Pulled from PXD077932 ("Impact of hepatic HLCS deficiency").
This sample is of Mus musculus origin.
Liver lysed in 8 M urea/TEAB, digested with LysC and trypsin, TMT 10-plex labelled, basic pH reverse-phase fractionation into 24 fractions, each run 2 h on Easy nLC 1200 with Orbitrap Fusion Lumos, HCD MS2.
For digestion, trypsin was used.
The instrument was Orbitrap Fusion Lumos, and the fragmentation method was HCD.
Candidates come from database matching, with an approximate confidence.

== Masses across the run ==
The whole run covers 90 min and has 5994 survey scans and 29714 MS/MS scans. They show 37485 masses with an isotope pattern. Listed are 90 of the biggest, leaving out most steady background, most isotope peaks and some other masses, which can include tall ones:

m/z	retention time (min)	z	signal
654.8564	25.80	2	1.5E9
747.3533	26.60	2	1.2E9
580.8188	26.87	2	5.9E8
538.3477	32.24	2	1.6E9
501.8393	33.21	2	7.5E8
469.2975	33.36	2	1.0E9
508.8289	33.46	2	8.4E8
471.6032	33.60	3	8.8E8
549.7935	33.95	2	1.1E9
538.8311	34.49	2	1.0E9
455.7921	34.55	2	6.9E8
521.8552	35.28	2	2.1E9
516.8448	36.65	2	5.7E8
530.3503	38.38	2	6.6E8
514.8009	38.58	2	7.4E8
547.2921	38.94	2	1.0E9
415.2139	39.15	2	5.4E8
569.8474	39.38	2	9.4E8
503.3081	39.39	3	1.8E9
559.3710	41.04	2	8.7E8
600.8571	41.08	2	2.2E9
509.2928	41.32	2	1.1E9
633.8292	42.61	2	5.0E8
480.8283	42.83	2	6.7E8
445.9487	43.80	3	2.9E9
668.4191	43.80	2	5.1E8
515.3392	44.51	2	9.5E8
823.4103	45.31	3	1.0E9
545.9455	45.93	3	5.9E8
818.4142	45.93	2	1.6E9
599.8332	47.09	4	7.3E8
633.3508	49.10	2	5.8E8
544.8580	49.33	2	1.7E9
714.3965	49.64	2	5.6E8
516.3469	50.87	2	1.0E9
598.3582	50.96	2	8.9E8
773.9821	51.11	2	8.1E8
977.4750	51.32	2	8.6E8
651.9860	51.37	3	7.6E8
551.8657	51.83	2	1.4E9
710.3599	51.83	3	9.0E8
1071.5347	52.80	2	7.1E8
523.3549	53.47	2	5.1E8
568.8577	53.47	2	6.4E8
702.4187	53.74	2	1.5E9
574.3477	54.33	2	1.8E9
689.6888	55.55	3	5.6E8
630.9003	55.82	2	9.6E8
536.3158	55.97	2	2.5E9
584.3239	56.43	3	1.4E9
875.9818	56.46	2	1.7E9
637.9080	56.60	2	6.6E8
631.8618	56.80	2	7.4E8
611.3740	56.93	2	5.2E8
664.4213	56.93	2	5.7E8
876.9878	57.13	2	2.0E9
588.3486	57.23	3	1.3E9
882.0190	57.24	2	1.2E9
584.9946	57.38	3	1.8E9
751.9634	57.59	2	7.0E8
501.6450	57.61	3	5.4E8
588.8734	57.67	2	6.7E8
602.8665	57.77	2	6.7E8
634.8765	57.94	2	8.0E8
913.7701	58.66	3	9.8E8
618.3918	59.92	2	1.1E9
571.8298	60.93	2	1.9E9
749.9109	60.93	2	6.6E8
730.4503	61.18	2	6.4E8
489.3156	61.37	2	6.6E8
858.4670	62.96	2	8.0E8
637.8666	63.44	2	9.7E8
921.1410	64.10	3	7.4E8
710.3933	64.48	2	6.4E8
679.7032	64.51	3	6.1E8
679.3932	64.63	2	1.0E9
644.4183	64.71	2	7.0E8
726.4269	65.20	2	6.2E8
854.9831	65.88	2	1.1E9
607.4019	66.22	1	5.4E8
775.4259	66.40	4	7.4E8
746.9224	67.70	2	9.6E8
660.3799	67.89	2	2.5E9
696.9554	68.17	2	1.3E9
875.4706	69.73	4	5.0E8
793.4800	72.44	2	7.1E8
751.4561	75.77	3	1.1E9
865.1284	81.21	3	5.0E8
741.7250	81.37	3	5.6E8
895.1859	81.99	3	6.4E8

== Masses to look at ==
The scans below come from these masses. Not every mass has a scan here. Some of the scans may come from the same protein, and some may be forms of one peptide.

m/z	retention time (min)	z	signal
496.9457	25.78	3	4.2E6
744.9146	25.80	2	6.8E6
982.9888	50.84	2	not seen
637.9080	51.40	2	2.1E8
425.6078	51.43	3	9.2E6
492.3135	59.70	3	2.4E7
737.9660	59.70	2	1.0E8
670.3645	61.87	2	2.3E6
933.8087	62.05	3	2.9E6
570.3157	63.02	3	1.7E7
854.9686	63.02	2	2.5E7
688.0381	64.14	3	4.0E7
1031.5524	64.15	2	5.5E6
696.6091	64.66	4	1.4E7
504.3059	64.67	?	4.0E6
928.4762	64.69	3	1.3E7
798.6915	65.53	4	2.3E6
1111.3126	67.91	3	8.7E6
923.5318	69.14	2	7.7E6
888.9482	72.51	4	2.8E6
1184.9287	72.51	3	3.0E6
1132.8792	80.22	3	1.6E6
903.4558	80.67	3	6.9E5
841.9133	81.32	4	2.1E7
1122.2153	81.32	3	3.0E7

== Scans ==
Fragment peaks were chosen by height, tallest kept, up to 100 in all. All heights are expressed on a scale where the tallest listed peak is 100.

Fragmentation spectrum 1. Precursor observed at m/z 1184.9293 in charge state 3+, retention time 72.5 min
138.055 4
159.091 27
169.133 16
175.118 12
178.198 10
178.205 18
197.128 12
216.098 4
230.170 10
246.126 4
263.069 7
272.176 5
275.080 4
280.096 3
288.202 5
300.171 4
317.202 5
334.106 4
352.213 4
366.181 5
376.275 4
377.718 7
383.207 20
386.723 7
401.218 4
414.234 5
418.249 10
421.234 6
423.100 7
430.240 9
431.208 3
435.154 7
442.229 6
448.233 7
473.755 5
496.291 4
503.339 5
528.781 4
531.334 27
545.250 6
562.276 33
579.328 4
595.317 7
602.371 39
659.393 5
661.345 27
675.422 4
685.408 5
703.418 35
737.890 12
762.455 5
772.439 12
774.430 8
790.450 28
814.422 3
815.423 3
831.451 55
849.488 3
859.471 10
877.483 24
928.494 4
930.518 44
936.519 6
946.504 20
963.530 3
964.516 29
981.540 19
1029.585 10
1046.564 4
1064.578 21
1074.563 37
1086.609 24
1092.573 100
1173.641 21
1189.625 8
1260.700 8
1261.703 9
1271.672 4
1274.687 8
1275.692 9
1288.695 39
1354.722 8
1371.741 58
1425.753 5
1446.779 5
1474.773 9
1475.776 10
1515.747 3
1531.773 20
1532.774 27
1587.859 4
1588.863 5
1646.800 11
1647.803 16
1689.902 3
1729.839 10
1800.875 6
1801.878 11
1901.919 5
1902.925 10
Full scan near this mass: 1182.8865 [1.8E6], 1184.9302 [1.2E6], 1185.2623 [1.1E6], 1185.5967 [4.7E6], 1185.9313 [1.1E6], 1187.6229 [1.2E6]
Peptide: (+229.16)-STLATSSSQPVWLTAM(+15.99)DC(+57.02)PTSGVVGLVNC(+57.02)LR
P(correct): 0.99
Protein: Fatty acid synthase (Fasn, P19096)
What each peak is:
imm(W): 159.091
int PV-CO: 169.133
y1: 175.118
int PV: 197.128
int SQ: 216.098
tag ion: 230.170
int M(+15.99)D: 263.069
int WL-CO: 272.176
int NC(+57.02): 275.080
y2: 288.202
int WL: 300.171
b1: 317.202
int AM(+15.99)D: 334.106
int PVW: 383.207
int WLT: 401.218
b2: 418.249
int M(+15.99)DC(+57.02): 423.100
y3-NH3: 431.208
int TAM(+15.99)D: 435.154
int PTSGV: 442.229
y3: 448.233
int PVWL: 496.291
a3: 503.339
b3: 531.334
y4-NH3: 545.250
y4: 562.276
b4: 602.371
y5: 661.345
a5: 675.422
b5-H2O: 685.408
b5: 703.418
a6: 762.455
b6-H2O: 772.439
y6: 774.430
b6: 790.450
y7-NH3: 814.422
y7: 831.451
a7: 849.488
b7-H2O: 859.471
b7: 877.483
y8: 930.518
a8: 936.519
b8-H2O: 946.504
b8: 964.516
y9: 1029.585
a9: 1064.578
b9-H2O: 1074.563
y10: 1086.609
b9: 1092.573
y11: 1173.641
b10: 1189.625
a11: 1260.700
a11 isotope: 1261.703
b11-NH3: 1271.672
y12: 1274.687
y12 isotope: 1275.692
b11: 1288.695
y13-NH3: 1354.722
y13: 1371.741
a12: 1446.779
b12: 1474.773
b12 isotope: 1475.776
y14: 1531.773
y14 isotope: 1532.774
b13: 1587.859
b13 isotope: 1588.863
y15: 1646.800
y15 isotope: 1647.803
y16-CH4SO: 1729.839
y17-CH4SO: 1800.875
y17-CH4SO isotope: 1801.878
y18-CH4SO: 1901.919
y18-CH4SO isotope: 1902.925

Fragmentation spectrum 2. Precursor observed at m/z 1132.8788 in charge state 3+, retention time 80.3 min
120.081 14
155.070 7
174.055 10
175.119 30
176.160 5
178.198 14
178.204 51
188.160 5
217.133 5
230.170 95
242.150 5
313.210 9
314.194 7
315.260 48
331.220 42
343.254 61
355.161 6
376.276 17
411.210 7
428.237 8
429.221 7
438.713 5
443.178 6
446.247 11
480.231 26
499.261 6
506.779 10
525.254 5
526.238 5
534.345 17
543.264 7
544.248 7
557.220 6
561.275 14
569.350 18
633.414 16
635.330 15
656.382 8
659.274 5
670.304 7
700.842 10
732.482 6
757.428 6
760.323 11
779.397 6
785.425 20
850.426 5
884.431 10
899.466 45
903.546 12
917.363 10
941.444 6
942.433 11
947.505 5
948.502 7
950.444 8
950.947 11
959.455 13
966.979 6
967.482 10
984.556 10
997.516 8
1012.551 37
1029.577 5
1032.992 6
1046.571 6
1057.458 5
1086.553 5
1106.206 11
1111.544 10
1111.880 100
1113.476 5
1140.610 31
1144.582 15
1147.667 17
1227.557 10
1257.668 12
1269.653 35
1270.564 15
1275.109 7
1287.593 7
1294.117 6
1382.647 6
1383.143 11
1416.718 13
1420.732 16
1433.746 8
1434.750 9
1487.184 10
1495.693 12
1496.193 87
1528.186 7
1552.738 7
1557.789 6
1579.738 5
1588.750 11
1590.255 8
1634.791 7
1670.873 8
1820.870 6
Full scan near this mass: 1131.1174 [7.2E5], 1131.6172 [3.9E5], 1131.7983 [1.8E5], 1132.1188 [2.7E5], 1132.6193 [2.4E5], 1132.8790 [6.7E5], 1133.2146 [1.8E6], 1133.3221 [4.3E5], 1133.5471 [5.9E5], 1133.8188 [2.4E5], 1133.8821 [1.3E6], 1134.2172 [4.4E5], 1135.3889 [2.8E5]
Peptide: (+229.16)-LPESENLQEFW(+31.99)ANLIGGVDM(+15.99)VTDDDRR
P(correct): 0.85
Protein: Fatty acid synthase (Fasn, P19096)
What each peak is:
imm(F): 120.081
y1: 175.119
tag ion: 230.170
y2-H2O: 313.210
y2-NH3: 314.194
a1: 315.260
y2: 331.220
b1: 343.254
y3-H2O: 428.237
y3-NH3: 429.221
y7++: 438.713
int PESE: 443.178
y3: 446.247
y4-H2O: 543.264
y4-NH3: 544.248
int PESEN: 557.220
y4: 561.275
b3: 569.350
b4: 656.382
y5-NH3: 659.274
int PESENL: 670.304
a5: 757.428
y6-NH3: 760.323
b5: 785.425
b6: 899.466
y8-CH4SO: 959.455
a7: 984.556
b7: 1012.551
p-CH4SO+++: 1111.544
b8: 1140.610
b9: 1269.653
y12-CH4SO: 1287.593
b10: 1416.718
b11: 1634.791

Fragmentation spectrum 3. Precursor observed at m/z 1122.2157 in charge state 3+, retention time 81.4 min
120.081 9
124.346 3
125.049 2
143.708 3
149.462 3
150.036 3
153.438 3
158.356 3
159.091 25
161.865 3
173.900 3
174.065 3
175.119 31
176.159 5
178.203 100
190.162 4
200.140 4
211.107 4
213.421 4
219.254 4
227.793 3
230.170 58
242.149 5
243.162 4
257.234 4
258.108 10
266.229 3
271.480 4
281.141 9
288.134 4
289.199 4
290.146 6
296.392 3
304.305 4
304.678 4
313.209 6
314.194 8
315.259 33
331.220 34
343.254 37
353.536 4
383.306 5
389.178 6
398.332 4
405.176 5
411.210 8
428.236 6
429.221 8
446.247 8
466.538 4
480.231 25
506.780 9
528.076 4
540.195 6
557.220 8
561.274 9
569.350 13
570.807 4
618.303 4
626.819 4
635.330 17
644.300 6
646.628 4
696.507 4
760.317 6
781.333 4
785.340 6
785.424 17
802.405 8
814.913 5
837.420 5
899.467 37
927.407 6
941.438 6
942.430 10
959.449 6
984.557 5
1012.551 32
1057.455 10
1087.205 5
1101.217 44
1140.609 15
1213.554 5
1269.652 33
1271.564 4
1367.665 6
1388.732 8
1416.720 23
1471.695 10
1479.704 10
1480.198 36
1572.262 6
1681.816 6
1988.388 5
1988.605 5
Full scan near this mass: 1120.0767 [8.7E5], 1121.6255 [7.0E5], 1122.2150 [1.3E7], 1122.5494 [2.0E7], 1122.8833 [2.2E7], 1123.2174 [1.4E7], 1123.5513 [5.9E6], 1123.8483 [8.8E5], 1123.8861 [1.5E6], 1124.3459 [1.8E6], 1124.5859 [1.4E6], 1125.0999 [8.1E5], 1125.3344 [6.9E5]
Against scan 2, the neutral mass is about 31.99 Da lighter. Recurring here: scan 2's b7, b8, b9, b10, y1, y2, y3 and y4.
Peptide: (+229.16)-LPESENLQEFWANLIGGVDM(+15.99)VTDDDRR
P(correct): 0.99
Protein: Fatty acid synthase (Fasn, P19096)
What each peak is:
imm(F): 120.081
imm(W): 159.091
y1: 175.119
tag ion: 230.170
y4++: 281.141
y2-H2O: 313.209
y2-NH3: 314.194
a1: 315.259
y2: 331.220
b1: 343.254
y6++: 389.178
int QEF: 405.176
y3-H2O: 428.236
y3-NH3: 429.221
y3: 446.247
int PESEN: 557.220
y4: 561.274
b3: 569.350
y6-NH3: 760.317
b5: 785.424
b6: 899.467
y8-CH4SO: 959.449
a7: 984.557
b7: 1012.551
b8: 1140.609
b9: 1269.652
a10: 1388.732
b10: 1416.720

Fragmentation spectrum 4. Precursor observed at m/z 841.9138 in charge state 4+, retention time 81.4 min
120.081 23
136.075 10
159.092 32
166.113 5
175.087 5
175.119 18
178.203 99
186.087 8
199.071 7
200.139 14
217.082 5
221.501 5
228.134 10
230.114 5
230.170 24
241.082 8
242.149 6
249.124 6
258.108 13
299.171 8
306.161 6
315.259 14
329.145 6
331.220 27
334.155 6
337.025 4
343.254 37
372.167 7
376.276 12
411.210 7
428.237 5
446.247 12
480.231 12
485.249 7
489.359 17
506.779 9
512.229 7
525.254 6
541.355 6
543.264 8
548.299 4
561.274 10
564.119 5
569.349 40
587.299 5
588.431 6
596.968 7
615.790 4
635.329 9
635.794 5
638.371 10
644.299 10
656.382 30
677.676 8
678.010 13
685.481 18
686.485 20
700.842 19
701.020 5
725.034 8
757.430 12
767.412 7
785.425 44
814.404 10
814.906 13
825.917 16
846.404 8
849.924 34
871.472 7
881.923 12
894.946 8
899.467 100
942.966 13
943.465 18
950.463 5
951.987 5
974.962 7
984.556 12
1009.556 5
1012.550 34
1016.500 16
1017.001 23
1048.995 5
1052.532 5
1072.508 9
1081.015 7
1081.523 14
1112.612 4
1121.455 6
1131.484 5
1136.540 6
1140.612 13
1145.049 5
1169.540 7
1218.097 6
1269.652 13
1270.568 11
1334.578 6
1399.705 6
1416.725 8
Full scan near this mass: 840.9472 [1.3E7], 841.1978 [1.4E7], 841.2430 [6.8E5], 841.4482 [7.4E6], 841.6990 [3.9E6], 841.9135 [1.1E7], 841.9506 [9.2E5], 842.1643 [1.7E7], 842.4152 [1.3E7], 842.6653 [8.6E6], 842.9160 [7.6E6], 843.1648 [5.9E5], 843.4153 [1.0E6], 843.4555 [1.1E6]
The same neutral mass as scan 3, at another charge and at about the same time. The peaks in common include scan 3's b7, b8, b9, b10, y1, y2, y3 and y4.
Peptide: (+229.16)-LPESENLQEFWANLIGGVDM(+15.99)VTDDDRR
P(correct): 0.99
Protein: Fatty acid synthase (Fasn, P19096)
What each peak is:
imm(F): 120.081
imm(W): 159.092
y2++: 166.113
y1: 175.119
int AN: 186.087
int ES-H2O: 199.071
int NL-CO: 200.139
int ES: 217.082
int NL: 228.134
int QE-CO: 230.114
tag ion: 230.170
int LQ: 242.149
int QE: 258.108
int ANL: 299.171
int FW-CO: 306.161
a1: 315.259
int GGVD: 329.145
y2: 331.220
int FW: 334.155
b1: 343.254
int WAN: 372.167
y3-H2O: 428.237
y3: 446.247
y8-CH4SO++: 480.231
int WANL: 485.249
y8++: 512.229
a3: 541.355
y4-H2O: 543.264
y4: 561.274
b3: 569.349
b4-H2O: 638.371
b4: 656.382
a5: 757.430
b5-H2O: 767.412
b5: 785.425
y15-CH4SO++: 814.404
y15-CH4SO++ isotope: 814.906
p-CH4SO++++: 825.917
y15++: 846.404
y16-CH4SO++: 849.924
a6: 871.472
y16++: 881.923
b6: 899.467
y17-CH4SO++: 942.966
y17-CH4SO++ isotope: 943.465
y17++: 974.962
a7: 984.556
b7: 1012.550
a8: 1112.612
y9-NH3: 1121.455
b8: 1140.612
b9: 1269.652
b10-NH3: 1399.705
b10: 1416.725

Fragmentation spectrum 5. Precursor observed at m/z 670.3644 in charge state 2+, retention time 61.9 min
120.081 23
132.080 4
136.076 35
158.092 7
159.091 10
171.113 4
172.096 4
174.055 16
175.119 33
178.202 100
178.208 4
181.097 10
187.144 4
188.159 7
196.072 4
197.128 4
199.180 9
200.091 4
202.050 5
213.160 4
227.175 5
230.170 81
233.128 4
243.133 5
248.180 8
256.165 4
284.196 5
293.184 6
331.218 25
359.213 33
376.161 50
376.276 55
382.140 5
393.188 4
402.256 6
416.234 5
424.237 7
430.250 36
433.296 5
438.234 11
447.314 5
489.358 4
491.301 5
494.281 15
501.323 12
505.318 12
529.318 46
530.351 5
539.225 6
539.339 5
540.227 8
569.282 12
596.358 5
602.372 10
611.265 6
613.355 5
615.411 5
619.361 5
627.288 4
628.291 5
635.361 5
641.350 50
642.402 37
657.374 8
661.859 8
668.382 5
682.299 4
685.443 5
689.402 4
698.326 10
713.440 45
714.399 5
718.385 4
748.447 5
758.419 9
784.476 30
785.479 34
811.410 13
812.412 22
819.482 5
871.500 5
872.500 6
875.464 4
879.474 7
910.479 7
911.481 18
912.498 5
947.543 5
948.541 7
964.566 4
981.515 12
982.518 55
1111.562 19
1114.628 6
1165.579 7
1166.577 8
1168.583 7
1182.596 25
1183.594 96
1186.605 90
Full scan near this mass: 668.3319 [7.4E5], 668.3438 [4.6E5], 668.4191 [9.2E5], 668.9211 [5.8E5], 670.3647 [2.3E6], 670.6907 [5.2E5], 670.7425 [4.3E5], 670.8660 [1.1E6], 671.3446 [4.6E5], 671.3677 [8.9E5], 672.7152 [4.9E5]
Peptide: (+229.16)-EAVLAAYW(+31.99)R
P(correct): 0.90
Protein: Fatty acid synthase (Fasn, P19096)
What each peak is:
imm(Y): 136.076
y1-NH3: 158.092
imm(W): 159.091
y1: 175.119
tag ion: 230.170
int LAA: 256.165
int AVL: 284.196
a1: 331.218
b1: 359.213
y2-NH3: 376.161
y2: 393.188
a2: 402.256
b2: 430.250
a3: 501.323
b3: 529.318
y3-NH3: 539.225
y4: 627.288
b4: 642.402
a5: 685.443
y5: 698.326
b5: 713.440
b6: 784.476
y6: 811.410
y7: 910.479
b7: 947.543
y8: 981.515

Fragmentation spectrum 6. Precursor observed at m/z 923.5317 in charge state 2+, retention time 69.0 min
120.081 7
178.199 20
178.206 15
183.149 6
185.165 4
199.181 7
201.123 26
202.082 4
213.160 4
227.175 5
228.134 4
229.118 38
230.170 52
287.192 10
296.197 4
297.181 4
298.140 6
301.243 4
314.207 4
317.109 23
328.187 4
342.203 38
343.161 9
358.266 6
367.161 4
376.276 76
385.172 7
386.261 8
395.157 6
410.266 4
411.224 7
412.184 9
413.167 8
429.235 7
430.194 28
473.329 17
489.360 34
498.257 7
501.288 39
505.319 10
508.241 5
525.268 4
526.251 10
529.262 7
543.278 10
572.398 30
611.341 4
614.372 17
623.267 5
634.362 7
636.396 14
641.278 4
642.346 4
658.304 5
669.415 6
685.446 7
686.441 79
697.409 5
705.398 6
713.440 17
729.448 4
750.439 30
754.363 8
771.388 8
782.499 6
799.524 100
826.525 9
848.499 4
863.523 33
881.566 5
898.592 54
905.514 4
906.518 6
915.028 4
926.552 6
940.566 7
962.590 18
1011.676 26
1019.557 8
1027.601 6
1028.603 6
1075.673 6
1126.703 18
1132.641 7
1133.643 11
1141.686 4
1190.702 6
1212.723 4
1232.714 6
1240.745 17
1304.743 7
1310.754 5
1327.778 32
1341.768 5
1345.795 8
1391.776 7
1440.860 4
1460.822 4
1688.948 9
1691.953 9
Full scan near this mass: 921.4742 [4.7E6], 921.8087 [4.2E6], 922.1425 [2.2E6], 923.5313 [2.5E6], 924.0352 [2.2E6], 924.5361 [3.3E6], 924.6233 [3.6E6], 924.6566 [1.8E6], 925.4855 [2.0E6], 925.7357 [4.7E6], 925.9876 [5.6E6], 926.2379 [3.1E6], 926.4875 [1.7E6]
Peptide: (+229.16)-GVDLVLN(+0.98)SLAEEK(+229.16)
P(correct): 0.55
Alternative assignments: (+229.16)-GVDLVLNSLAEEK(+229.16) isolated at M+1 (confidence 0.05)
Either deamidation, or the instrument picked a heavier isotope.
Protein: Fatty acid synthase (Fasn, P19096), if the peptide is right
What each peak is under the best match:
tag ion: 230.170
b1: 287.192
int VDL: 328.187
a2: 358.266
y1: 376.276
b2: 386.261
int LN(+0.98)SL: 429.235
b3: 501.288
y2: 505.319
b4: 614.372
y3: 634.362
a5: 685.446
y4: 705.398
b5: 713.440
b6: 826.525
y6: 905.514
p-NH3++: 915.028
y10-H2O: 1327.778

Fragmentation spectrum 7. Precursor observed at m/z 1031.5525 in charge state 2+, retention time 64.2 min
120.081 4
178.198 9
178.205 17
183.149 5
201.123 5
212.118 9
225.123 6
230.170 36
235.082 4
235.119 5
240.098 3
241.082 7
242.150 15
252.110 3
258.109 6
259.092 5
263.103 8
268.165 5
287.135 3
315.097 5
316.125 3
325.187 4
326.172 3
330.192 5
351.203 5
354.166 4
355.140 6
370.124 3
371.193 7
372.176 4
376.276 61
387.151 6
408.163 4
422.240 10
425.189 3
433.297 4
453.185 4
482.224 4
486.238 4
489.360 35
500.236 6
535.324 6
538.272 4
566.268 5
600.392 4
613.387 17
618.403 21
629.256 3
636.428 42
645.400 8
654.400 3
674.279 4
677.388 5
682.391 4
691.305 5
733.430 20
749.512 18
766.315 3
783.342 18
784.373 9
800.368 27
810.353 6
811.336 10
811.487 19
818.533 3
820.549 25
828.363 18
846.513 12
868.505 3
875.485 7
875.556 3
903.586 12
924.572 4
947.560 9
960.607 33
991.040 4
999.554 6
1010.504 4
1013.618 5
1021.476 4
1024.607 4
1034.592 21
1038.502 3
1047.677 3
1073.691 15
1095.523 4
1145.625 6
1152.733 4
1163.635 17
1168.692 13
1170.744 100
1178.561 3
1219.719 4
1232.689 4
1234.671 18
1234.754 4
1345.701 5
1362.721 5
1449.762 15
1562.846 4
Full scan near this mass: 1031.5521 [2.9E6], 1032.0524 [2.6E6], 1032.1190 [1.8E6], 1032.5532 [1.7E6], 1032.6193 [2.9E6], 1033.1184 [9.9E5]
Peptide: FDLSNNHPLGM(+15.99)AIFLK(+229.16)
P(correct): 0.99
Protein: Fatty acid synthase (Fasn, P19096)
What each peak is:
imm(F): 120.081
tag ion: 230.170
b2: 263.103
int PLG: 268.165
int SNN: 316.125
y1: 376.276
int SNNH: 453.185
int PLGM(+15.99)A: 486.238
y2: 489.360
y3: 636.428
b6-NH3: 674.279
b6: 691.305
y4: 749.512
a7: 800.368
b7-H2O: 810.353
b7-NH3: 811.336
y5: 820.549
b7: 828.363
y6-CH4SO: 903.586
y7-CH4SO: 960.607
p-CH4SO++: 999.554
a9: 1010.504
b9-NH3: 1021.476
y7: 1024.607
b9: 1038.502
y8-CH4SO: 1073.691
b10: 1095.523
y9-CH4SO: 1170.744
b11-CH4SO: 1178.561
y9: 1234.754

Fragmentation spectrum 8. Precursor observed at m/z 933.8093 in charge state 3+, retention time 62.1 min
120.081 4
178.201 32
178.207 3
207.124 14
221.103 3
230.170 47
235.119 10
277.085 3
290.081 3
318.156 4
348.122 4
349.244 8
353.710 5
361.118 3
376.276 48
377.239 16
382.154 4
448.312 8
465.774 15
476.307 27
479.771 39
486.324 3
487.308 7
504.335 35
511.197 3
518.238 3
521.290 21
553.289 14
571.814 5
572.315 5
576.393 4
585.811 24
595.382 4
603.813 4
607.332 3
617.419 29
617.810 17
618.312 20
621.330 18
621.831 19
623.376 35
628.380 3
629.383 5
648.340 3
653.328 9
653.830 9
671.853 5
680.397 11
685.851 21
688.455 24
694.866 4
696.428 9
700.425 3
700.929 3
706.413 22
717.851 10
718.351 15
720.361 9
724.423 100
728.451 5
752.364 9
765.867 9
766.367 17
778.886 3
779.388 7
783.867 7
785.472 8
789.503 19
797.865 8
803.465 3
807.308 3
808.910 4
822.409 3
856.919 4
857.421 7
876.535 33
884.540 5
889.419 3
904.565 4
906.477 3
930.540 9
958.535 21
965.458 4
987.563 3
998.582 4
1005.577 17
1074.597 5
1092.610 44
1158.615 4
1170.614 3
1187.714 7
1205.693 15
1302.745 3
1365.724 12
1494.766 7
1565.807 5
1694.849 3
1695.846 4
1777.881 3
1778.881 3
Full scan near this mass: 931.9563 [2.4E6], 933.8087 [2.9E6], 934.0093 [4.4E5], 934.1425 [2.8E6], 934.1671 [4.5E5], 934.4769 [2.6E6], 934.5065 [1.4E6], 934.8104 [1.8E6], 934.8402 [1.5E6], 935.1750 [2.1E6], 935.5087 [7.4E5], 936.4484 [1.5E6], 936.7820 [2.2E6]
Peptide: (+229.16)-FVFTPHM(+15.99)EAEC(+57.02)LSESTALQK(+229.16)
P(correct): 0.99
Protein: Fatty acid synthase (Fasn, P19096)
What each peak is:
imm(F): 120.081
int PH-CO: 207.124
tag ion: 230.170
int PH: 235.119
int M(+15.99)E: 277.085
int EC(+57.02): 290.081
int M(+15.99)EA: 348.122
a1: 349.244
int AEC(+57.02): 361.118
y1: 376.276
b1: 377.239
int PHM(+15.99): 382.154
a2: 448.312
b2: 476.307
b6++: 479.771
y2-H2O: 486.324
y2-NH3: 487.308
y2: 504.335
int PHM(+15.99)E: 511.197
b7++: 553.289
a3: 595.382
y3: 617.419
b8++: 617.810
b8++ isotope: 618.312
b3: 623.376
b9++: 653.328
b9++ isotope: 653.830
y4: 688.455
a4: 696.428
b4-H2O: 706.413
b10++: 717.851
b10++ isotope: 718.351
b4: 724.423
y5: 789.503
b11++: 797.865
b5-H2O: 803.465
y6: 876.535
a6: 930.540
b6: 958.535
y7-H2O: 987.563
y7: 1005.577
y8-H2O: 1074.597
y8: 1092.610
b8-CH4SO: 1170.614
y9: 1205.693
y10: 1365.724
y11: 1494.766
y12: 1565.807
y13: 1694.849
y13 isotope: 1695.846
y14-CH4SO: 1777.881
y14-CH4SO isotope: 1778.881

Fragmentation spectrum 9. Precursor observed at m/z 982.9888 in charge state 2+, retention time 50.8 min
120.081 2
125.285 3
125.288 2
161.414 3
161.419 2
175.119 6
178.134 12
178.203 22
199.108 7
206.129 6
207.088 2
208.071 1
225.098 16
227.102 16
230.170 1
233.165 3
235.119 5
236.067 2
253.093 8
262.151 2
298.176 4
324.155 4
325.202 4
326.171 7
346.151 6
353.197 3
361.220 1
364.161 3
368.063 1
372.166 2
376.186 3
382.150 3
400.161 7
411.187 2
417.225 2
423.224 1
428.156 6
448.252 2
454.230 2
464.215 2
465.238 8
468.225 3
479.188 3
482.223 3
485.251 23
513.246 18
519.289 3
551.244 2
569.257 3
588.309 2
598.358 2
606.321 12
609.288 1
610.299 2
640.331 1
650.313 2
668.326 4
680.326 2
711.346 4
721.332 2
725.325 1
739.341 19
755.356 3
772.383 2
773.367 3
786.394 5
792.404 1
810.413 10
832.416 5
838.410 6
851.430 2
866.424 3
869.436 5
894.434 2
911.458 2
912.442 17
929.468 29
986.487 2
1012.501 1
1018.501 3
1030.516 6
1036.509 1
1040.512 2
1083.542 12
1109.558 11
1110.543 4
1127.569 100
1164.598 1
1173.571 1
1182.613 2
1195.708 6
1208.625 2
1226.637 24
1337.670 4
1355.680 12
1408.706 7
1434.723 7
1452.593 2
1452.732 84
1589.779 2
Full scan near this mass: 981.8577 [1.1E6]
Peptide: LFDHPEVPTPPESASVSR
P(correct): 0.99
Protein: Fatty acid synthase (Fasn, P19096)
What each peak is:
imm(F): 120.081
y1: 175.119
int PT: 199.108
int DH-CO: 225.098
int PE: 227.102
a2: 233.165
int HP: 235.119
int DH: 253.093
y2: 262.151
int VPT: 298.176
int PPE: 324.155
int PEV: 326.171
int HPE-H2O: 346.151
y3: 361.220
int HPE: 364.161
b3: 376.186
int FDH: 400.161
int PPES: 411.187
int PEVP: 423.224
y4: 448.252
y9++: 465.238
int DHPE: 479.188
int PPESA: 482.223
a4: 485.251
b4: 513.246
y5: 519.289
int PPESAS: 569.257
y6-H2O: 588.309
y6: 606.321
int PTPPES: 609.288
b5: 610.299
a6: 711.346
b6-H2O: 721.332
b6: 739.341
y15-H2O++: 786.394
a7: 810.413
y8: 832.416
b7: 838.410
y9-H2O: 911.458
y9-NH3: 912.442
y9: 929.468
y10-H2O: 1012.501
b9-H2O: 1018.501
y10: 1030.516
b9: 1036.509
y11-H2O: 1109.558
y11-NH3: 1110.543
y11: 1127.569
y12-H2O: 1208.625
y12: 1226.637
y13-H2O: 1337.670
y13: 1355.680
y14-H2O: 1434.723
y14: 1452.732
y15: 1589.779

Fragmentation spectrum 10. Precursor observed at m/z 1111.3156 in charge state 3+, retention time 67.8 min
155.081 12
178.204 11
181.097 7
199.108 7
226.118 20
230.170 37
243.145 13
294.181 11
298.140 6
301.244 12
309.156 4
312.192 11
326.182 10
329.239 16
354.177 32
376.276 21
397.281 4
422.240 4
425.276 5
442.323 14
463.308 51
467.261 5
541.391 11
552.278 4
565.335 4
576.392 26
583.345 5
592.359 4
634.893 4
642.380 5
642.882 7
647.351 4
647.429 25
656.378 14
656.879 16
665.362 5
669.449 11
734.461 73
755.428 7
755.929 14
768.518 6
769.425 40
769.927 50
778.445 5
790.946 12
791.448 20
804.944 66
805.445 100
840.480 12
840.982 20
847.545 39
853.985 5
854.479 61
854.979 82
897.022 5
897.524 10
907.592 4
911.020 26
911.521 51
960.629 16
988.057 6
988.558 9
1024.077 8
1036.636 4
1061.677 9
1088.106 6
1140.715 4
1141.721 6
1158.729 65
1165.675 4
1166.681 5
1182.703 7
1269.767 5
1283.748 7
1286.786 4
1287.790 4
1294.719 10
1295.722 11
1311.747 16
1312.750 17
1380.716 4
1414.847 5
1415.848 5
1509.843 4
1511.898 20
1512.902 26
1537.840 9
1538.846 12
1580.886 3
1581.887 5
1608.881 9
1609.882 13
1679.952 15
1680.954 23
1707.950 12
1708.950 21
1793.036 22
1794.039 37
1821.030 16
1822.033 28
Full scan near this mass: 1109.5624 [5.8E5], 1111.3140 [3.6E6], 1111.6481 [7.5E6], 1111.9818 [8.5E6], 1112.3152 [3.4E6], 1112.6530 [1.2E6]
Peptide: (+229.16)-VLVQVREEEPEAVLPGAQPTLISAISK(+229.16)
P(correct): 0.99
Protein: Fatty acid synthase (Fasn, P19096)
What each peak is:
int PG: 155.081
int PT-H2O: 181.097
int PT: 199.108
int QP: 226.118
tag ion: 230.170
int PTL-H2O: 294.181
int PEA: 298.140
a1: 301.244
int PTL: 312.192
b1: 329.239
int PGAQ: 354.177
y1: 376.276
int PTLI: 425.276
b2: 442.323
y2: 463.308
b3: 541.391
int PGAQPT: 552.278
y3: 576.392
b8-NH3++: 583.345
y10-H2O++: 634.893
y4: 647.429
b9++: 656.378
b9++ isotope: 656.879
b4: 669.449
y5: 734.461
b5: 768.518
b11++: 769.425
b11++ isotope: 769.927
b12++: 804.944
b12++ isotope: 805.445
y6: 847.545
b13++: 854.479
b13++ isotope: 854.979
b6-NH3: 907.592
b14++: 911.020
b14++ isotope: 911.521
y7: 960.629
b16++: 988.057
b16++ isotope: 988.558
b7-NH3: 1036.636
y8: 1061.677
y9-H2O: 1140.715
y9-H2O isotope: 1141.721
y9: 1158.729
b8-NH3: 1165.675
b8: 1182.703
y10-NH3: 1269.767
a9: 1283.748
y10: 1286.786
y10 isotope: 1287.790
b9-NH3: 1294.719
b9-NH3 isotope: 1295.722
b9: 1311.747
b9 isotope: 1312.750
y12: 1414.847
y12 isotope: 1415.848
a11: 1509.843
y13: 1511.898
y13 isotope: 1512.902
b11: 1537.840
b11 isotope: 1538.846
a12: 1580.886
a12 isotope: 1581.887
b12: 1608.881
b12 isotope: 1609.882
a13: 1679.952
a13 isotope: 1680.954
b13: 1707.950
b13 isotope: 1708.950
a14: 1793.036
a14 isotope: 1794.039
b14: 1821.030
b14 isotope: 1822.033

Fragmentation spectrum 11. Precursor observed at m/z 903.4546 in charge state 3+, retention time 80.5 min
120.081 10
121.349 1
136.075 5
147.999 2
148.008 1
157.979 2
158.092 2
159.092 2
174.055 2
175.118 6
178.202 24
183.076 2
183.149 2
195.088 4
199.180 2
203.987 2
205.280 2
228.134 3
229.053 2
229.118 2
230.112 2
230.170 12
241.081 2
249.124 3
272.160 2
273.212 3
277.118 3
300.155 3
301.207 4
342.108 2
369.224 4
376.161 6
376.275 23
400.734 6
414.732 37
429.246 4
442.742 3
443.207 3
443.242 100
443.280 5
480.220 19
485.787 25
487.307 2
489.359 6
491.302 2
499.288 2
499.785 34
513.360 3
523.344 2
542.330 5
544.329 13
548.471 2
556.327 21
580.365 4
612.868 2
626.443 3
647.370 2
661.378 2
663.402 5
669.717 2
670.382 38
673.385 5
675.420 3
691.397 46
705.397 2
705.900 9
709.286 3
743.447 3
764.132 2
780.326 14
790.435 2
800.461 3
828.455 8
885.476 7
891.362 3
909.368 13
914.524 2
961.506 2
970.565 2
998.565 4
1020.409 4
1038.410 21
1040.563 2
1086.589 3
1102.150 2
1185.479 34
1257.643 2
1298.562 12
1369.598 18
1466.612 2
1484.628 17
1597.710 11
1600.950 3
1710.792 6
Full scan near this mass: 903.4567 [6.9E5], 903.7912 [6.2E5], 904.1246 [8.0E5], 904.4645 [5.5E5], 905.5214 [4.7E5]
Peptide: (+229.16)-NVTFHGILLDALFEEANDSW(+31.99)R
P(correct): 0.90
Protein: Fatty acid synthase (Fasn, P19096)
What each peak is:
imm(F): 120.081
y1-NH3: 158.092
imm(W): 159.092
y1: 175.118
int HG: 195.088
int LD: 229.118
tag ion: 230.170
int TF: 249.124
int FE: 277.118
int LDA: 300.155
y2-NH3: 376.161
b5++: 414.732
b6++: 443.242
b2: 443.280
y3: 480.220
b7++: 499.785
b3: 544.329
b8++: 556.327
b9++: 612.868
b10-H2O++: 661.378
a4: 663.402
b10++: 670.382
b4-H2O: 673.385
b4: 691.397
b11++: 705.900
y5: 709.286
y6: 780.326
a5: 800.461
b5: 828.455
b6: 885.476
y7-H2O: 891.362
y7: 909.368
a7: 970.565
b7: 998.565
y8-H2O: 1020.409
y8: 1038.410
y9: 1185.479
y10: 1298.562
y11: 1369.598
y12-H2O: 1466.612
y12: 1484.628
y13: 1597.710
y14: 1710.792

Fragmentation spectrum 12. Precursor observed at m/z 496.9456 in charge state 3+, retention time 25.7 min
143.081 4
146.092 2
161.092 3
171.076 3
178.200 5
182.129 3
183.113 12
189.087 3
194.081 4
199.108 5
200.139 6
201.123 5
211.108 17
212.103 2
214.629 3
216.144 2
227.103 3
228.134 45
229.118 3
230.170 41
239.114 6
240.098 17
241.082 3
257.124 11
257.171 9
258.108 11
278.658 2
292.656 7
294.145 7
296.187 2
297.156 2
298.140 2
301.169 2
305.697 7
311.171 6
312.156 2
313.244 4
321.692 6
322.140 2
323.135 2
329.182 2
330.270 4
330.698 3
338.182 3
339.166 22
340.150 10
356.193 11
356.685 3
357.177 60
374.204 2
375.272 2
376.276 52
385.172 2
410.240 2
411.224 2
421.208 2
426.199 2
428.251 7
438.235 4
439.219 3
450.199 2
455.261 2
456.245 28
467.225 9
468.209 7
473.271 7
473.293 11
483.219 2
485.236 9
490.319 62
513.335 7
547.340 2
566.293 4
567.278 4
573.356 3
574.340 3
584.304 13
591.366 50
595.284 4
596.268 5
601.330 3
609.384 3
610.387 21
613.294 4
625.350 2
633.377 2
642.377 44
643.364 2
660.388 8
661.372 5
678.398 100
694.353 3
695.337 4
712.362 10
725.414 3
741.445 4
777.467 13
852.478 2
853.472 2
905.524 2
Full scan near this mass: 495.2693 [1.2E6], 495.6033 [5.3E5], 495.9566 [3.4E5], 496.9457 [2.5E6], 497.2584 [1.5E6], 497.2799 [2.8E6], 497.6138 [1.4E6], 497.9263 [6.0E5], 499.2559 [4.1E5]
Peptide: VQEVQQVSTNK(+229.16)
P(correct): 0.99
Protein: Fatty acid synthase (Fasn, P19096)
What each peak is:
int ST-CO: 161.092
int ST-H2O: 171.076
int ST: 189.087
a2: 200.139
int EV-CO: 201.123
b2-NH3: 211.108
b2: 228.134
int EV: 229.118
tag ion: 230.170
int QE-H2O: 240.098
int QQ: 257.124
int QE: 258.108
y3++: 296.187
a3: 329.182
y4-H2O++: 330.698
b3-H2O: 339.166
b3-NH3: 340.150
int VQQ: 356.193
b3: 357.177
y1: 376.276
a4: 428.251
b4-H2O: 438.235
b4-NH3: 439.219
int VQQV: 455.261
b4: 456.245
y2-NH3: 473.293
int QEVQ: 485.236
y2: 490.319
b5-H2O: 566.293
b5-NH3: 567.278
y3-H2O: 573.356
y3-NH3: 574.340
b5: 584.304
y3: 591.366
y4-H2O: 660.388
y4-NH3: 661.372
y4: 678.398
b6-H2O: 694.353
b6-NH3: 695.337
b6: 712.362
y5: 777.467
y6: 905.524

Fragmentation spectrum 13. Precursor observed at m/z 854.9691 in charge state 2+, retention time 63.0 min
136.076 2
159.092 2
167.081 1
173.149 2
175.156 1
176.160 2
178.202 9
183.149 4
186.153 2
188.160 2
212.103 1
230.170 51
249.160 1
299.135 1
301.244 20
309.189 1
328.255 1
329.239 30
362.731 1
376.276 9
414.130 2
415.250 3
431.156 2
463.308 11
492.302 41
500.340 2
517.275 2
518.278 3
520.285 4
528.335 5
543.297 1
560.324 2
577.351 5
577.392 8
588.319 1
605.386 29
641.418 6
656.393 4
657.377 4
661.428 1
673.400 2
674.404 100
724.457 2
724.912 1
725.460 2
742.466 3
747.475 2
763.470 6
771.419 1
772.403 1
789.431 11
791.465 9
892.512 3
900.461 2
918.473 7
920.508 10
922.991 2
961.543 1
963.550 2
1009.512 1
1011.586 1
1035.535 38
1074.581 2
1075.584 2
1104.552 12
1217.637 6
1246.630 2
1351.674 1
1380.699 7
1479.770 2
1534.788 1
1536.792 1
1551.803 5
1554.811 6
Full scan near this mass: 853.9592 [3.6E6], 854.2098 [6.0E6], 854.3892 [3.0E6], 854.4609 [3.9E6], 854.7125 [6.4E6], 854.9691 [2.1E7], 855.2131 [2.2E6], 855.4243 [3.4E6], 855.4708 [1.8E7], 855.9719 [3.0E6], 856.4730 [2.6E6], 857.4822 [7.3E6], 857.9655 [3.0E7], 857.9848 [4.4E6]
Peptide: (+229.16)-VYLWEDPNSK(+229.16)
P(correct): 0.99
Protein: Fatty acid synthase (Fasn, P19096)
What each peak is:
imm(Y): 136.076
imm(W): 159.092
int PN: 212.103
tag ion: 230.170
int PNS: 299.135
a1: 301.244
b1: 329.239
y1: 376.276
int WED: 431.156
y2: 463.308
b2: 492.302
y3-NH3: 560.324
y3: 577.351
a3: 577.392
b3: 605.386
y4-H2O: 656.393
y4-NH3: 657.377
y4: 674.404
a4: 763.470
y5-H2O: 771.419
y5-NH3: 772.403
y5: 789.431
b4: 791.465
a5: 892.512
y6-H2O: 900.461
y6: 918.473
b5: 920.508
b6: 1035.535
y7: 1104.552
y8: 1217.637
b8: 1246.630
y9: 1380.699

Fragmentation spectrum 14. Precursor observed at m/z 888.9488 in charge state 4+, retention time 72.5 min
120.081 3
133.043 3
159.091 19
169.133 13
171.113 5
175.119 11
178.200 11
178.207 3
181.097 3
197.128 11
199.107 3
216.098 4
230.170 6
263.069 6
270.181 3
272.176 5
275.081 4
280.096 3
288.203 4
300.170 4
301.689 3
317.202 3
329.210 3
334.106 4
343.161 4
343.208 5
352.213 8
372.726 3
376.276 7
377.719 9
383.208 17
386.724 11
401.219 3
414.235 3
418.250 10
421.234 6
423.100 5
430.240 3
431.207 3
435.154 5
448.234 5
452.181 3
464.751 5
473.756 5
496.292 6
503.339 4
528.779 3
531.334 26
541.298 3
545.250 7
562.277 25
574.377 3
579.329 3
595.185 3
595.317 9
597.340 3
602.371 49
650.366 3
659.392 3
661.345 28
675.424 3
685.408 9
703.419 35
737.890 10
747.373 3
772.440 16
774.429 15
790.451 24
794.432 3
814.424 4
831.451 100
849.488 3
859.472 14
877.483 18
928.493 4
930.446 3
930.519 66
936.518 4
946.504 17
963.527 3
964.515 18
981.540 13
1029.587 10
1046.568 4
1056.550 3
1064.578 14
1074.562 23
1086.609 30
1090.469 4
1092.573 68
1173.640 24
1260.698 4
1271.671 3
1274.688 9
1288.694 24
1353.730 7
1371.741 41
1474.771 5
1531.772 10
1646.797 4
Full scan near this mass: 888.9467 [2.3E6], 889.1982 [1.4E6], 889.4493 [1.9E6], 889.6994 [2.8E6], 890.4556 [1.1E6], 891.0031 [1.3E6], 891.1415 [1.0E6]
The same neutral mass as scan 1, at another charge and at about the same time. Shared peaks include that scan's y8, y9, y10, y11, y12, y13, y14 and y15.
Peptide: (+229.16)-STLATSSSQPVWLTAM(+15.99)DC(+57.02)PTSGVVGLVNC(+57.02)LR
P(correct): 0.99
Protein: Fatty acid synthase (Fasn, P19096)
What each peak is:
imm(C(cam)): 133.043
imm(W): 159.091
int PV-CO: 169.133
int GL: 171.113
y1: 175.119
int PT-H2O: 181.097
int PV: 197.128
int PT: 199.107
int SQ: 216.098
tag ion: 230.170
int M(+15.99)D: 263.069
int VGL: 270.181
int WL-CO: 272.176
int NC(+57.02): 275.081
y2: 288.203
int WL: 300.170
b1: 317.202
int AM(+15.99)D: 334.106
int PTSG: 343.161
int PVW: 383.208
int WLT: 401.219
b2: 418.250
int M(+15.99)DC(+57.02): 423.100
y3-NH3: 431.207
int TAM(+15.99)D: 435.154
y3: 448.234
int PVWL: 496.292
a3: 503.339
b3: 531.334
int PTSGVV: 541.298
y4-NH3: 545.250
y4: 562.277
a4: 574.377
int PVWLT: 597.340
b4: 602.371
y5: 661.345
a5: 675.424
b5-H2O: 685.408
b5: 703.419
b6-H2O: 772.440
y6: 774.429
b6: 790.451
y7-NH3: 814.424
y7: 831.451
a7: 849.488
b7-H2O: 859.472
b7: 877.483
y8: 930.519
a8: 936.518
b8-H2O: 946.504
b8: 964.515
y9: 1029.587
a9: 1064.578
b9-H2O: 1074.562
y10: 1086.609
b9: 1092.573
y11: 1173.640
a11: 1260.698
b11-NH3: 1271.671
y12: 1274.688
b11: 1288.694
y13-H2O: 1353.730
y13: 1371.741
b12: 1474.771
y14: 1531.772
y15: 1646.797

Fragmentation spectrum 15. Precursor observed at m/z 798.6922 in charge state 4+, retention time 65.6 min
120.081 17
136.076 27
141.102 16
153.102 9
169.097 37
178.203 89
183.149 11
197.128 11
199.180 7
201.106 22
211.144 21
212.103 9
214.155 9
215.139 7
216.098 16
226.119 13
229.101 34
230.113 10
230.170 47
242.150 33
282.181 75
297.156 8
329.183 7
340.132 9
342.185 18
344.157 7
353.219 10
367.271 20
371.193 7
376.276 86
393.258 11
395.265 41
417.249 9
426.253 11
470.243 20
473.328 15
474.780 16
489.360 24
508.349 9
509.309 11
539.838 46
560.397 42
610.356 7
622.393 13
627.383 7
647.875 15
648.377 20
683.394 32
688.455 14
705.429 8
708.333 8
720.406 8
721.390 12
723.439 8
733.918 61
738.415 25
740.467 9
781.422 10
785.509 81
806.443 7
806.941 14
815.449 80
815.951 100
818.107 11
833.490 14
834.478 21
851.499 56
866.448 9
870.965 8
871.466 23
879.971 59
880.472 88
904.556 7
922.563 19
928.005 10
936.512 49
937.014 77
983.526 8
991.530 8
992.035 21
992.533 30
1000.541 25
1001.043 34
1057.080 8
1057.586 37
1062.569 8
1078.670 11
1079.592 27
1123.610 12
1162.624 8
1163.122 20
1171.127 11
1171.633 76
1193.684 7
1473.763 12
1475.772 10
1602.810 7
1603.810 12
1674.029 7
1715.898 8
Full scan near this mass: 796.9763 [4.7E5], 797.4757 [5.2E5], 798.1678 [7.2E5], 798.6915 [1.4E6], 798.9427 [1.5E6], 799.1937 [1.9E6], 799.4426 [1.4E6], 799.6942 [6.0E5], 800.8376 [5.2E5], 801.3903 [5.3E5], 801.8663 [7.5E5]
Peptide: IPALLNTQPMLQLEYTATDRHPQALK(+229.16)
P(correct): 0.95
Protein: Fatty acid synthase (Fasn, P19096)
What each peak is:
imm(Y): 136.076
int PA-CO: 141.102
int PA: 169.097
a2: 183.149
int PM-CO: 201.106
b2: 211.144
int TQ-H2O: 212.103
int LQ-CO: 214.155
int NT: 216.098
int QP: 226.119
int PM: 229.101
int TQ: 230.113
tag ion: 230.170
int LQ: 242.150
b3: 282.181
int PQA: 297.156
int LNT: 329.183
int PML: 342.185
int NTQ: 344.157
a4: 367.271
int QLE: 371.193
y1: 376.276
y5++: 393.258
b4: 395.265
int QPML: 470.243
y2: 489.360
b5: 508.349
int PALLN: 509.309
y7++: 539.838
y3: 560.397
int PALLNT: 610.356
b6: 622.393
y9++: 647.875
y9++ isotope: 648.377
y10++: 683.394
y4: 688.455
b7-H2O: 705.429
b7: 723.439
y11++: 733.918
y5: 785.509
y12-H2O++: 806.443
y12-NH3++: 806.941
y12++: 815.449
y12++ isotope: 815.951
b8-H2O: 833.490
b8-NH3: 834.478
b8: 851.499
y13-H2O++: 870.965
y13++: 879.971
y13++ isotope: 880.472
y6: 922.563
y14-NH3++: 928.005
y14++: 936.512
y14++ isotope: 937.014
y15-H2O++: 991.530
y15-NH3++: 992.035
y15-NH3++ isotope: 992.533
y15++: 1000.541
y15++ isotope: 1001.043
y16++: 1057.080
b10-NH3: 1062.569
y7: 1078.670
b10: 1079.592
y18-NH3++: 1162.624
y18-NH3++ isotope: 1163.122
y18++: 1171.127

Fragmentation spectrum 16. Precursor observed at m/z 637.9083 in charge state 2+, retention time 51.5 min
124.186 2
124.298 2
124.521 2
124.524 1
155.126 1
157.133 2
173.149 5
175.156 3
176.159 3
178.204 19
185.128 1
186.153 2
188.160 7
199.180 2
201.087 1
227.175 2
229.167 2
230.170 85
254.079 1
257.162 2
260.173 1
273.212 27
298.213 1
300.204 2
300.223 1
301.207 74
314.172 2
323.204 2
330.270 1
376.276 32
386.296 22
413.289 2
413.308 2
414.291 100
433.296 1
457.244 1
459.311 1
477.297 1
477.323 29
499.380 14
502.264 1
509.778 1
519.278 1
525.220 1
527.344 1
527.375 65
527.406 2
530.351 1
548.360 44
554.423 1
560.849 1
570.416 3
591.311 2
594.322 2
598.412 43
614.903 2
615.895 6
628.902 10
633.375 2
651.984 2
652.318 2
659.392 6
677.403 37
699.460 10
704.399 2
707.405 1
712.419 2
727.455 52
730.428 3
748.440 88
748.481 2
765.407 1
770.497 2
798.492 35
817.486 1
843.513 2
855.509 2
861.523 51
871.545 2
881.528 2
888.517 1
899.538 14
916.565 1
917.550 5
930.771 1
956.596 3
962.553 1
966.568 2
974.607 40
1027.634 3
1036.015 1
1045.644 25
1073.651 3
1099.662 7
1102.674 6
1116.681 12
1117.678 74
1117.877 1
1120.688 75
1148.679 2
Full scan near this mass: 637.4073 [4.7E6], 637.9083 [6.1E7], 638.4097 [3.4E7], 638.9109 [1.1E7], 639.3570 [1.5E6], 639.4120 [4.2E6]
Peptide: (+229.16)-ALIAEATK(+229.16)
P(correct): 0.99
Protein: Fatty acid synthase (Fasn, P19096)
What each peak is:
int IA-CO: 157.133
int IA: 185.128
int LI-CO: 199.180
int AE: 201.087
int LI: 227.175
tag ion: 230.170
a1: 273.212
int LIA: 298.213
b1: 301.207
int IAE: 314.172
y1: 376.276
a2: 386.296
b2: 414.291
y2-H2O: 459.311
y2: 477.323
a3: 499.380
b3: 527.375
y3-H2O: 530.351
y3: 548.360
a4: 570.416
b4: 598.412
p-H2O++: 628.902
y4-H2O: 659.392
y4: 677.403
a5: 699.460
b5: 727.455
y5-H2O: 730.428
y5: 748.440
a6: 770.497
b6: 798.492
y6-H2O: 843.513
y6: 861.523
a7: 871.545
b7-H2O: 881.528
b7: 899.538
y7-H2O: 956.596
y7: 974.607

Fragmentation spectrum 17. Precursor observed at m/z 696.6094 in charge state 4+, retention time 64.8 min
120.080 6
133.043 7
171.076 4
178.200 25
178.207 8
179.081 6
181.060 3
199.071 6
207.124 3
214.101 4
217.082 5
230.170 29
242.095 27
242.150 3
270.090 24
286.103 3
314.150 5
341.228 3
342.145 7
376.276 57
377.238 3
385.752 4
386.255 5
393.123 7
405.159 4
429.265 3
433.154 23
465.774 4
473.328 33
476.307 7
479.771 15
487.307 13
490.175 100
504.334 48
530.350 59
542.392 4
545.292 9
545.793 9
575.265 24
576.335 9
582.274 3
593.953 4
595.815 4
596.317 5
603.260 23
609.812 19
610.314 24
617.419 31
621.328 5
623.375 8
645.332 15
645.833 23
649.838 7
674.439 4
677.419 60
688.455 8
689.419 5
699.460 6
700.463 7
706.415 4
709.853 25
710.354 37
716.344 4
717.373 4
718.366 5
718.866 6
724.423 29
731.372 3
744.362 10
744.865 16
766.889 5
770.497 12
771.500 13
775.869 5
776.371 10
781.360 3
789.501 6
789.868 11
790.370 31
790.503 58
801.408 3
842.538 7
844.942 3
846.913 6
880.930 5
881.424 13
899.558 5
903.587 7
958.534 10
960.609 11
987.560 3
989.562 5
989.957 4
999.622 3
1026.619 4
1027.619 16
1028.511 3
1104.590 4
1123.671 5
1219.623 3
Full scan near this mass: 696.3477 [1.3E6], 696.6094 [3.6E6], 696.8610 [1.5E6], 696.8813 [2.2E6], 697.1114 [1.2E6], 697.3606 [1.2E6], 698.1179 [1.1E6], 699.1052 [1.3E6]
Relative to scan 8, this peptide measures about 16.00 Da lighter. Shared peaks include that scan's b4, b6, b6++, y1, y2, y3, y4 and y5. Moved by the same mass, divided by the ion's charge: that scan's b7++ to 545.292, b8++ to 609.812, b9++ to 645.332, b10++ to 709.853, b11++ to 789.868.
Peptide: (+229.16)-FVFTPHMEAEC(+57.02)LSESTALQK(+229.16)
P(correct): 0.99
Protein: Fatty acid synthase (Fasn, P19096)
What each peak is:
imm(F): 120.080
imm(C(cam)): 133.043
tag ion: 230.170
y1: 376.276
b1: 377.238
int SEST: 405.159
b2: 476.307
b6++: 479.771
y2-NH3: 487.307
y2: 504.334
b7++: 545.292
b7++ isotope: 545.793
b8++: 609.812
b8++ isotope: 610.314
y3: 617.419
b3: 623.375
b9++: 645.332
b9++ isotope: 645.833
y4: 688.455
b4-H2O: 706.415
b10++: 709.853
b10++ isotope: 710.354
b4: 724.423
y5-H2O: 771.500
y5: 789.501
b11++: 789.868
b6: 958.534
y7-H2O: 987.560

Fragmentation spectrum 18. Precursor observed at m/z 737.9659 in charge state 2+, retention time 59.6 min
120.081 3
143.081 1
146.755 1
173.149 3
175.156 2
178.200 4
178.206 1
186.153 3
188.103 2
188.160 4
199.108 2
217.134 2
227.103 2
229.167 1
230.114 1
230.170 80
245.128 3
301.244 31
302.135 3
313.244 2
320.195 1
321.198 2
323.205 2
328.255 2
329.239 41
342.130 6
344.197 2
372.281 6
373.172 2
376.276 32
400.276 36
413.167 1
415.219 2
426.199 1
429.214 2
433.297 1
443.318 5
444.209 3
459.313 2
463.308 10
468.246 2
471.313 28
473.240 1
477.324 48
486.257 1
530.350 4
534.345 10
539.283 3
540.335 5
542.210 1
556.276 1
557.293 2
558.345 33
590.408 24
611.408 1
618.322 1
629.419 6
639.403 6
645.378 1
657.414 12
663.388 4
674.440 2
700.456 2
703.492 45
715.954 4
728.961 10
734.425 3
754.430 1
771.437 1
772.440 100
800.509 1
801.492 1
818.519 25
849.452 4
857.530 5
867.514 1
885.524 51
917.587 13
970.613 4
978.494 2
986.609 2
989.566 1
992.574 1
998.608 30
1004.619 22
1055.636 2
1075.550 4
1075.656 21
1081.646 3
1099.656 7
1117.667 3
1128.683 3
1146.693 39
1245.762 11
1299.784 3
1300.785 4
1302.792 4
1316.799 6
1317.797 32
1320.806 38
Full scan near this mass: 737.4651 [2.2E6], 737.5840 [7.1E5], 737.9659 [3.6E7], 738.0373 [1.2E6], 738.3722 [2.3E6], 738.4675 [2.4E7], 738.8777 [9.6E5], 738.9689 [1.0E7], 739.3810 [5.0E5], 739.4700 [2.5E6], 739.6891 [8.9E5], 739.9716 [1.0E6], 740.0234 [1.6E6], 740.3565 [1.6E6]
Peptide: (+229.16)-VAASVDLITK(+229.16)
P(correct): 0.99
Protein: Fatty acid synthase (Fasn, P19096)
What each peak is:
int AA: 143.081
int AAS: 230.114
tag ion: 230.170
a1: 301.244
int SVD: 302.135
b1: 329.239
a2: 372.281
int ASVD: 373.172
y1: 376.276
b2: 400.276
int SVDL: 415.219
a3: 443.318
y2-H2O: 459.313
b3: 471.313
y2: 477.324
a4: 530.350
b4-H2O: 540.335
b4: 558.345
y3: 590.408
a5: 629.419
b5-H2O: 639.403
b5: 657.414
y4: 703.492
p-H2O++: 728.961
b6-H2O: 754.430
b6: 772.440
y5-H2O: 800.509
y5-NH3: 801.492
y5: 818.519
a7: 857.530
b7-H2O: 867.514
b7: 885.524
y6: 917.587
a8: 970.613
y7-H2O: 986.609
b8: 998.608
y7: 1004.619
y8: 1075.656
b9-H2O: 1081.646
b9: 1099.656
y9-H2O: 1128.683
y9: 1146.693

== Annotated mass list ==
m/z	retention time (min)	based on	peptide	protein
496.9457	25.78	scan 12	VQEVQQVSTNK(+229.16)	Fasn
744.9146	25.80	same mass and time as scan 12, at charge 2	VQEVQQVSTNK(+229.16)	Fasn
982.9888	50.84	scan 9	LFDHPEVPTPPESASVSR	Fasn
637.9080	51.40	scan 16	(+229.16)-ALIAEATK(+229.16)	Fasn
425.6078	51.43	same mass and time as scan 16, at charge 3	(+229.16)-ALIAEATK(+229.16)	Fasn
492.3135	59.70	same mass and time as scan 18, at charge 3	(+229.16)-VAASVDLITK(+229.16)	Fasn
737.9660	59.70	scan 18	(+229.16)-VAASVDLITK(+229.16)	Fasn
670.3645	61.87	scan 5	(+229.16)-EAVLAAYW(+31.99)R	Fasn
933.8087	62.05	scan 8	(+229.16)-FVFTPHM(+15.99)EAEC(+57.02)LSESTALQK(+229.16)	Fasn
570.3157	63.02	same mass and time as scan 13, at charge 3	(+229.16)-VYLWEDPNSK(+229.16)	Fasn
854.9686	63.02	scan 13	(+229.16)-VYLWEDPNSK(+229.16)	Fasn
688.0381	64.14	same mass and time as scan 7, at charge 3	FDLSNNHPLGM(+15.99)AIFLK(+229.16)	Fasn
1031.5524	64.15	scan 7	FDLSNNHPLGM(+15.99)AIFLK(+229.16)	Fasn
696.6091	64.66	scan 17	(+229.16)-FVFTPHMEAEC(+57.02)LSESTALQK(+229.16)	Fasn
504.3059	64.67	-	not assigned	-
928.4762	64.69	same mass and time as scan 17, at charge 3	(+229.16)-FVFTPHMEAEC(+57.02)LSESTALQK(+229.16)	Fasn
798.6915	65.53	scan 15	IPALLNTQPMLQLEYTATDRHPQALK(+229.16)	Fasn
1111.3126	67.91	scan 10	(+229.16)-VLVQVREEEPEAVLPGAQPTLISAISK(+229.16)	Fasn
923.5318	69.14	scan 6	(+229.16)-GVDLVLN(+0.98)SLAEEK(+229.16) (uncertain)	Fasn, if the peptide is right
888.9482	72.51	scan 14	(+229.16)-STLATSSSQPVWLTAM(+15.99)DC(+57.02)PTSGVVGLVNC(+57.02)LR	Fasn
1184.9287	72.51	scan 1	(+229.16)-STLATSSSQPVWLTAM(+15.99)DC(+57.02)PTSGVVGLVNC(+57.02)LR	Fasn
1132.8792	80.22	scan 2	(+229.16)-LPESENLQEFW(+31.99)ANLIGGVDM(+15.99)VTDDDRR	Fasn
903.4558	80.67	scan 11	(+229.16)-NVTFHGILLDALFEEANDSW(+31.99)R	Fasn
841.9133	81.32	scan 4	(+229.16)-LPESENLQEFWANLIGGVDM(+15.99)VTDDDRR	Fasn
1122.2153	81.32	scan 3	(+229.16)-LPESENLQEFWANLIGGVDM(+15.99)VTDDDRR	Fasn

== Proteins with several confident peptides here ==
- Scans 1, 2, 3, 4, 5, 7, 8, 9, 10, 11, 12, 13, 14, 15, 16, 17 and 18: 13 peptides of Fatty acid synthase (Fasn, P19096). These scans cover residues 13-39, 479-489, 598-606, 958-985, 1118-1137, 1251-1276, 1424-1454, 1765-1801, 1845-1871, 1947-1954 and 2390-2399 of its 2504 residues. Scan 6 may belong here too.